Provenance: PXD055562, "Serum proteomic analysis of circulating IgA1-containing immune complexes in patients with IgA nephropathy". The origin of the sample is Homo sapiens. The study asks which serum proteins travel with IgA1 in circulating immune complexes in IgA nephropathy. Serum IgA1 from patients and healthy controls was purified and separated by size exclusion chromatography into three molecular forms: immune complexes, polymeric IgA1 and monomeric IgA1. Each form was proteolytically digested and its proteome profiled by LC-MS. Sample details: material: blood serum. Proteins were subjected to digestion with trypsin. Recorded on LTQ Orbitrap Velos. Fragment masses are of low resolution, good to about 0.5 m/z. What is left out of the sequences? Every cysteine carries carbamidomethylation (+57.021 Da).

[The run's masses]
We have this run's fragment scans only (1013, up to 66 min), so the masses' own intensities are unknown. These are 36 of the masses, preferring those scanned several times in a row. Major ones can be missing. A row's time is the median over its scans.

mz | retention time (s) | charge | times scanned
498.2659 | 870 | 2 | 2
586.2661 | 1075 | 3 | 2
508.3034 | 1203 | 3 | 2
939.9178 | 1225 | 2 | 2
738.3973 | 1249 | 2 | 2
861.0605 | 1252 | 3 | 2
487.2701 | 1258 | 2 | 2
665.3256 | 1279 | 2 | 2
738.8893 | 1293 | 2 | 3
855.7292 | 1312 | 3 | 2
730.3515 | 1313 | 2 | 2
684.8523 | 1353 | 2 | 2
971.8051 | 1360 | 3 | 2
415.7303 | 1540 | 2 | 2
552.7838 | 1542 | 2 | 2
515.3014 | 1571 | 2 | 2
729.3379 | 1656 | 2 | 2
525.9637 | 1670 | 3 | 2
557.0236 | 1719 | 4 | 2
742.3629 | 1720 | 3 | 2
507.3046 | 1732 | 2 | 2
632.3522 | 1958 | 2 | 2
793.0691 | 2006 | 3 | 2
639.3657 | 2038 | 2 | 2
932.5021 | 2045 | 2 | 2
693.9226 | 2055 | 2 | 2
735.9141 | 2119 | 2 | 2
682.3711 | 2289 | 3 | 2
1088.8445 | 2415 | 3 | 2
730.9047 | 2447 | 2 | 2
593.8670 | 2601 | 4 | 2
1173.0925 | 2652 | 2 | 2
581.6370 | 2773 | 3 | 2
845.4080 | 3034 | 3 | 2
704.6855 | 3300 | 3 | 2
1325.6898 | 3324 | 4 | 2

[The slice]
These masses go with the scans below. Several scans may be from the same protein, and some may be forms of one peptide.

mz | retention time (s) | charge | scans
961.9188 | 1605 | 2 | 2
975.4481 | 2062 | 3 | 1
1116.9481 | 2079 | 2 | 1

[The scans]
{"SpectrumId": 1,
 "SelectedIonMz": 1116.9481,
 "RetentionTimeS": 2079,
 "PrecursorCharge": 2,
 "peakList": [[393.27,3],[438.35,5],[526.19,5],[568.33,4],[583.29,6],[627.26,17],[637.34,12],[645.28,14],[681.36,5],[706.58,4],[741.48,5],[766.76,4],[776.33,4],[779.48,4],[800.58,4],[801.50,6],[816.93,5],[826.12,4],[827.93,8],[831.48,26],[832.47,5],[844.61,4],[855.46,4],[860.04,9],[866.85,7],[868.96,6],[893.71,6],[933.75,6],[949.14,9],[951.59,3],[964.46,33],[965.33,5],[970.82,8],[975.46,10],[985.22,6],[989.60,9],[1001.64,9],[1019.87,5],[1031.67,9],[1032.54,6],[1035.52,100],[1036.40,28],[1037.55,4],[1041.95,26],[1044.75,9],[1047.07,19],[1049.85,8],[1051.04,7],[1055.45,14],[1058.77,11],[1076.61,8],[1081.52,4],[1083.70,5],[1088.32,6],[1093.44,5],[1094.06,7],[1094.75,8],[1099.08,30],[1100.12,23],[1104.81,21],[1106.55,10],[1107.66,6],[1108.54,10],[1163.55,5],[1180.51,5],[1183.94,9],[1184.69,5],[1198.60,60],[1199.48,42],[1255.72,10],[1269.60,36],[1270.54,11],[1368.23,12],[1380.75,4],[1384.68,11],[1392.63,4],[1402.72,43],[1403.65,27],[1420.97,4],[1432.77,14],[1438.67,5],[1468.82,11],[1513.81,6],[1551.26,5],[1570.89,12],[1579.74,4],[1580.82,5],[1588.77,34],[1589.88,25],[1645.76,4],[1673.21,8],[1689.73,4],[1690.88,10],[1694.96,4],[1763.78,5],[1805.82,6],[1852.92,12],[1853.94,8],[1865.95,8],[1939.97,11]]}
Annotation: y5 645.28, y7 831.48, y9 1035.52, y10 1198.60, y11 1269.60, y12 1432.77, y13 1579.74, b7 801.50, b8 964.46, b11 1255.72, b12 1402.72, b14 1588.77, b15 1689.73, b16 1852.92, b17 1939.97, y4-H2O 526.19, y5-H2O 627.26, y15-NH3 1805.82, b4-H2O 393.27, b6-NH3 637.34, b12-H2O 1384.68, b14-H2O 1570.89, y7 iso1 832.47, b8 iso1 965.33, y9 iso1 1036.40, y10 iso1 1199.48, y11 iso1 1270.54, b12 iso1 1403.65, b14 iso1 1589.88, b16 iso1 1853.94
Proposed sequence: HSGEENFYAYGFSVTYSCD (0.99)
Protein: C4b-binding protein alpha chain (C4BPA, P04003)

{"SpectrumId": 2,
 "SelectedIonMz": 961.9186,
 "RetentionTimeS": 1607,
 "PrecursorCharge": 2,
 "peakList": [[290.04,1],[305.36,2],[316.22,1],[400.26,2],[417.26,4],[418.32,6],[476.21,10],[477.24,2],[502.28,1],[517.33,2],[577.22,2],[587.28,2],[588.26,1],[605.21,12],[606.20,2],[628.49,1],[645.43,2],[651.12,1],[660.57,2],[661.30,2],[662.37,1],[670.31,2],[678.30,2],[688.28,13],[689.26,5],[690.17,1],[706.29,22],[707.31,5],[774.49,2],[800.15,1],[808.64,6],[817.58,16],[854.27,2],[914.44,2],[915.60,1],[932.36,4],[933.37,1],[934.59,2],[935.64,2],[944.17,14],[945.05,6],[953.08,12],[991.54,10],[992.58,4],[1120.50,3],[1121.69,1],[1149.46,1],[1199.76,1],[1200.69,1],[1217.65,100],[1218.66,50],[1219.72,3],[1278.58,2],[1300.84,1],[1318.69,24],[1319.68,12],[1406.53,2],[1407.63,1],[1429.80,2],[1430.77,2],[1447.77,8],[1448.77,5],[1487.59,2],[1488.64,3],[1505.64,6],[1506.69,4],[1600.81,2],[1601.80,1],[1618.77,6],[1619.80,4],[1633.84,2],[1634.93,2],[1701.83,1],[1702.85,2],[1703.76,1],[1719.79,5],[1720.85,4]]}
Annotation: y4 418.32, y5 517.33, y6 645.43, y7 774.49, y8 934.59, y9 991.54, y10 1120.50, y11 1217.65, y12 1318.69, y13 1447.77, y14 1633.84, y14^2 817.58, b3 476.21, b4 605.21, b5 706.29, b7 932.36, b9 1149.46, b11 1406.53, b12 1505.64, b13 1618.77, b14 1719.79, y4-H2O 400.26, b4-H2O 587.28, b5-H2O 688.28, b12-H2O 1487.59, b12-NH3 1488.64, b13-H2O 1600.81, a5 678.30, p-H2O^2 953.08, b3 iso1 477.24, b4 iso1 606.20, b5 iso1 707.31, b7 iso1 933.37, y9 iso1 992.58, y10 iso1 1121.69, y11 iso1 1218.66, y12 iso1 1319.68, b11 iso1 1407.63, y13 iso1 1448.77, b12 iso1 1506.69, b13-H2O iso1 1601.80, b13 iso1 1619.80, y14 iso1 1634.93, b14 iso1 1720.85
Proposed sequence: CEWETPEGCEQVLTGK (0.99)
Protein: C4b-binding protein alpha chain (C4BPA, P04003)

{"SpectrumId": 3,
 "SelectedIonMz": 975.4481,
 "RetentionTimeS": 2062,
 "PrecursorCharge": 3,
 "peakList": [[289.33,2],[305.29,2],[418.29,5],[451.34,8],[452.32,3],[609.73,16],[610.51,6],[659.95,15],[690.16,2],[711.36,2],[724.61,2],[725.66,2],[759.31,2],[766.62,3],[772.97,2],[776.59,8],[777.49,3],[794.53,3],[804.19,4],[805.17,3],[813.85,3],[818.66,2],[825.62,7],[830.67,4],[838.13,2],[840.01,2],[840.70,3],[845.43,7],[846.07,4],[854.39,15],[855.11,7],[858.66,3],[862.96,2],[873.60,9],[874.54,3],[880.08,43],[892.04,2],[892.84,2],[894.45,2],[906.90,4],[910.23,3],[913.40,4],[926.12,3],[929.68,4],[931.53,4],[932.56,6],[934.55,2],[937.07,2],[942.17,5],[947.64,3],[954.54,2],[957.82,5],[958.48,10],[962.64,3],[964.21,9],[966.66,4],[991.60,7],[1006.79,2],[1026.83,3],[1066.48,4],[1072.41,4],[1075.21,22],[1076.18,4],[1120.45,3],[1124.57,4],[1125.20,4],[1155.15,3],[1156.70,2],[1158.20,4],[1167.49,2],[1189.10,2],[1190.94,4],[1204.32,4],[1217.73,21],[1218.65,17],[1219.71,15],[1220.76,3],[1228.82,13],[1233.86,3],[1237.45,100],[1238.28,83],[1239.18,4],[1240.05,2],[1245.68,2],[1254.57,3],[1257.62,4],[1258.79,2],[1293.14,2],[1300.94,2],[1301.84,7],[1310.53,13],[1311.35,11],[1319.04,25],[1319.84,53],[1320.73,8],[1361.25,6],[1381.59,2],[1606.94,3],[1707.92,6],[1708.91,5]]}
Annotation: none made
Proposed sequence: unassigned

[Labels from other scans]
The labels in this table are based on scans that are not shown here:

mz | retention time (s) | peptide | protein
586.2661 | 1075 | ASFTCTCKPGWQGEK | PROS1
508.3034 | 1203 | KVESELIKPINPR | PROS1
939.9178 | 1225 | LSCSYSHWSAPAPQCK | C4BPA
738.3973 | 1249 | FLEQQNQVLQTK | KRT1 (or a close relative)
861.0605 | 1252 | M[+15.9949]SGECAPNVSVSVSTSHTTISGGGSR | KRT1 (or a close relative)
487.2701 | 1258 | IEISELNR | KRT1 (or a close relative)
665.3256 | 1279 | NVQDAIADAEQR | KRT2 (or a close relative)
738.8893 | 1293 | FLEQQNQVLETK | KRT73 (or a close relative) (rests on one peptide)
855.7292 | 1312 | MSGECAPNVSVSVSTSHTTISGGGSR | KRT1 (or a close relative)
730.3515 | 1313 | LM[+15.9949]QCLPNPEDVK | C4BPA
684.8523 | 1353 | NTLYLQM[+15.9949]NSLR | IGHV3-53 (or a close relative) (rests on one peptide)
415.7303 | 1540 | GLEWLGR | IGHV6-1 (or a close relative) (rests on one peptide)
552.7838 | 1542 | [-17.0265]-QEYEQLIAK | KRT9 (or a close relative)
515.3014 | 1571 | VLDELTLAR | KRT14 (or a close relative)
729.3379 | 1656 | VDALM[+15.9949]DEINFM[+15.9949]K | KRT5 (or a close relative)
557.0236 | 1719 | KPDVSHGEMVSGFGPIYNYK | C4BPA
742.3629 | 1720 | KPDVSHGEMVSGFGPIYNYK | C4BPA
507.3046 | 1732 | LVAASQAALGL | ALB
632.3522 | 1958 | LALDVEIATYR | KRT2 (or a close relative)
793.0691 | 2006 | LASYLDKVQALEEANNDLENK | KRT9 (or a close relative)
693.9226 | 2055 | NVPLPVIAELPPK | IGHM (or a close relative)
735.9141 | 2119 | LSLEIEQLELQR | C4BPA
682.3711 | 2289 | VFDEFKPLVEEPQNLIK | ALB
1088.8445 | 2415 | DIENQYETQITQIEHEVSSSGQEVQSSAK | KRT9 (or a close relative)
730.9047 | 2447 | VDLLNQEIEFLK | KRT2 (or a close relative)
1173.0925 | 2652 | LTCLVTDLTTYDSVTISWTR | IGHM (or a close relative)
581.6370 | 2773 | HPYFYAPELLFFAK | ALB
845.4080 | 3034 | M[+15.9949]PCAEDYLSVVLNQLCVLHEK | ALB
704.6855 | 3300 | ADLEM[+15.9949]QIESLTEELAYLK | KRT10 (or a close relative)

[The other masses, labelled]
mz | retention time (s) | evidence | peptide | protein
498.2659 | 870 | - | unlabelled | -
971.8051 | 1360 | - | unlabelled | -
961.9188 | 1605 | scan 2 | CEWETPEGCEQVLTGK | C4BPA
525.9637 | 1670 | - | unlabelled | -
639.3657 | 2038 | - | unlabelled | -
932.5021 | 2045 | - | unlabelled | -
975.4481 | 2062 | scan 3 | unlabelled | -
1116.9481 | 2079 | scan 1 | HSGEENFYAYGFSVTYSCD | C4BPA
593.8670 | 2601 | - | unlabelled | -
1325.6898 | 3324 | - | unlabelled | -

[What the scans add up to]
- Scans 1 and 2: 2 peptides of C4b-binding protein alpha chain (C4BPA, P04003). These scans cover residues 186-204 and 538-553 of its 597 residues.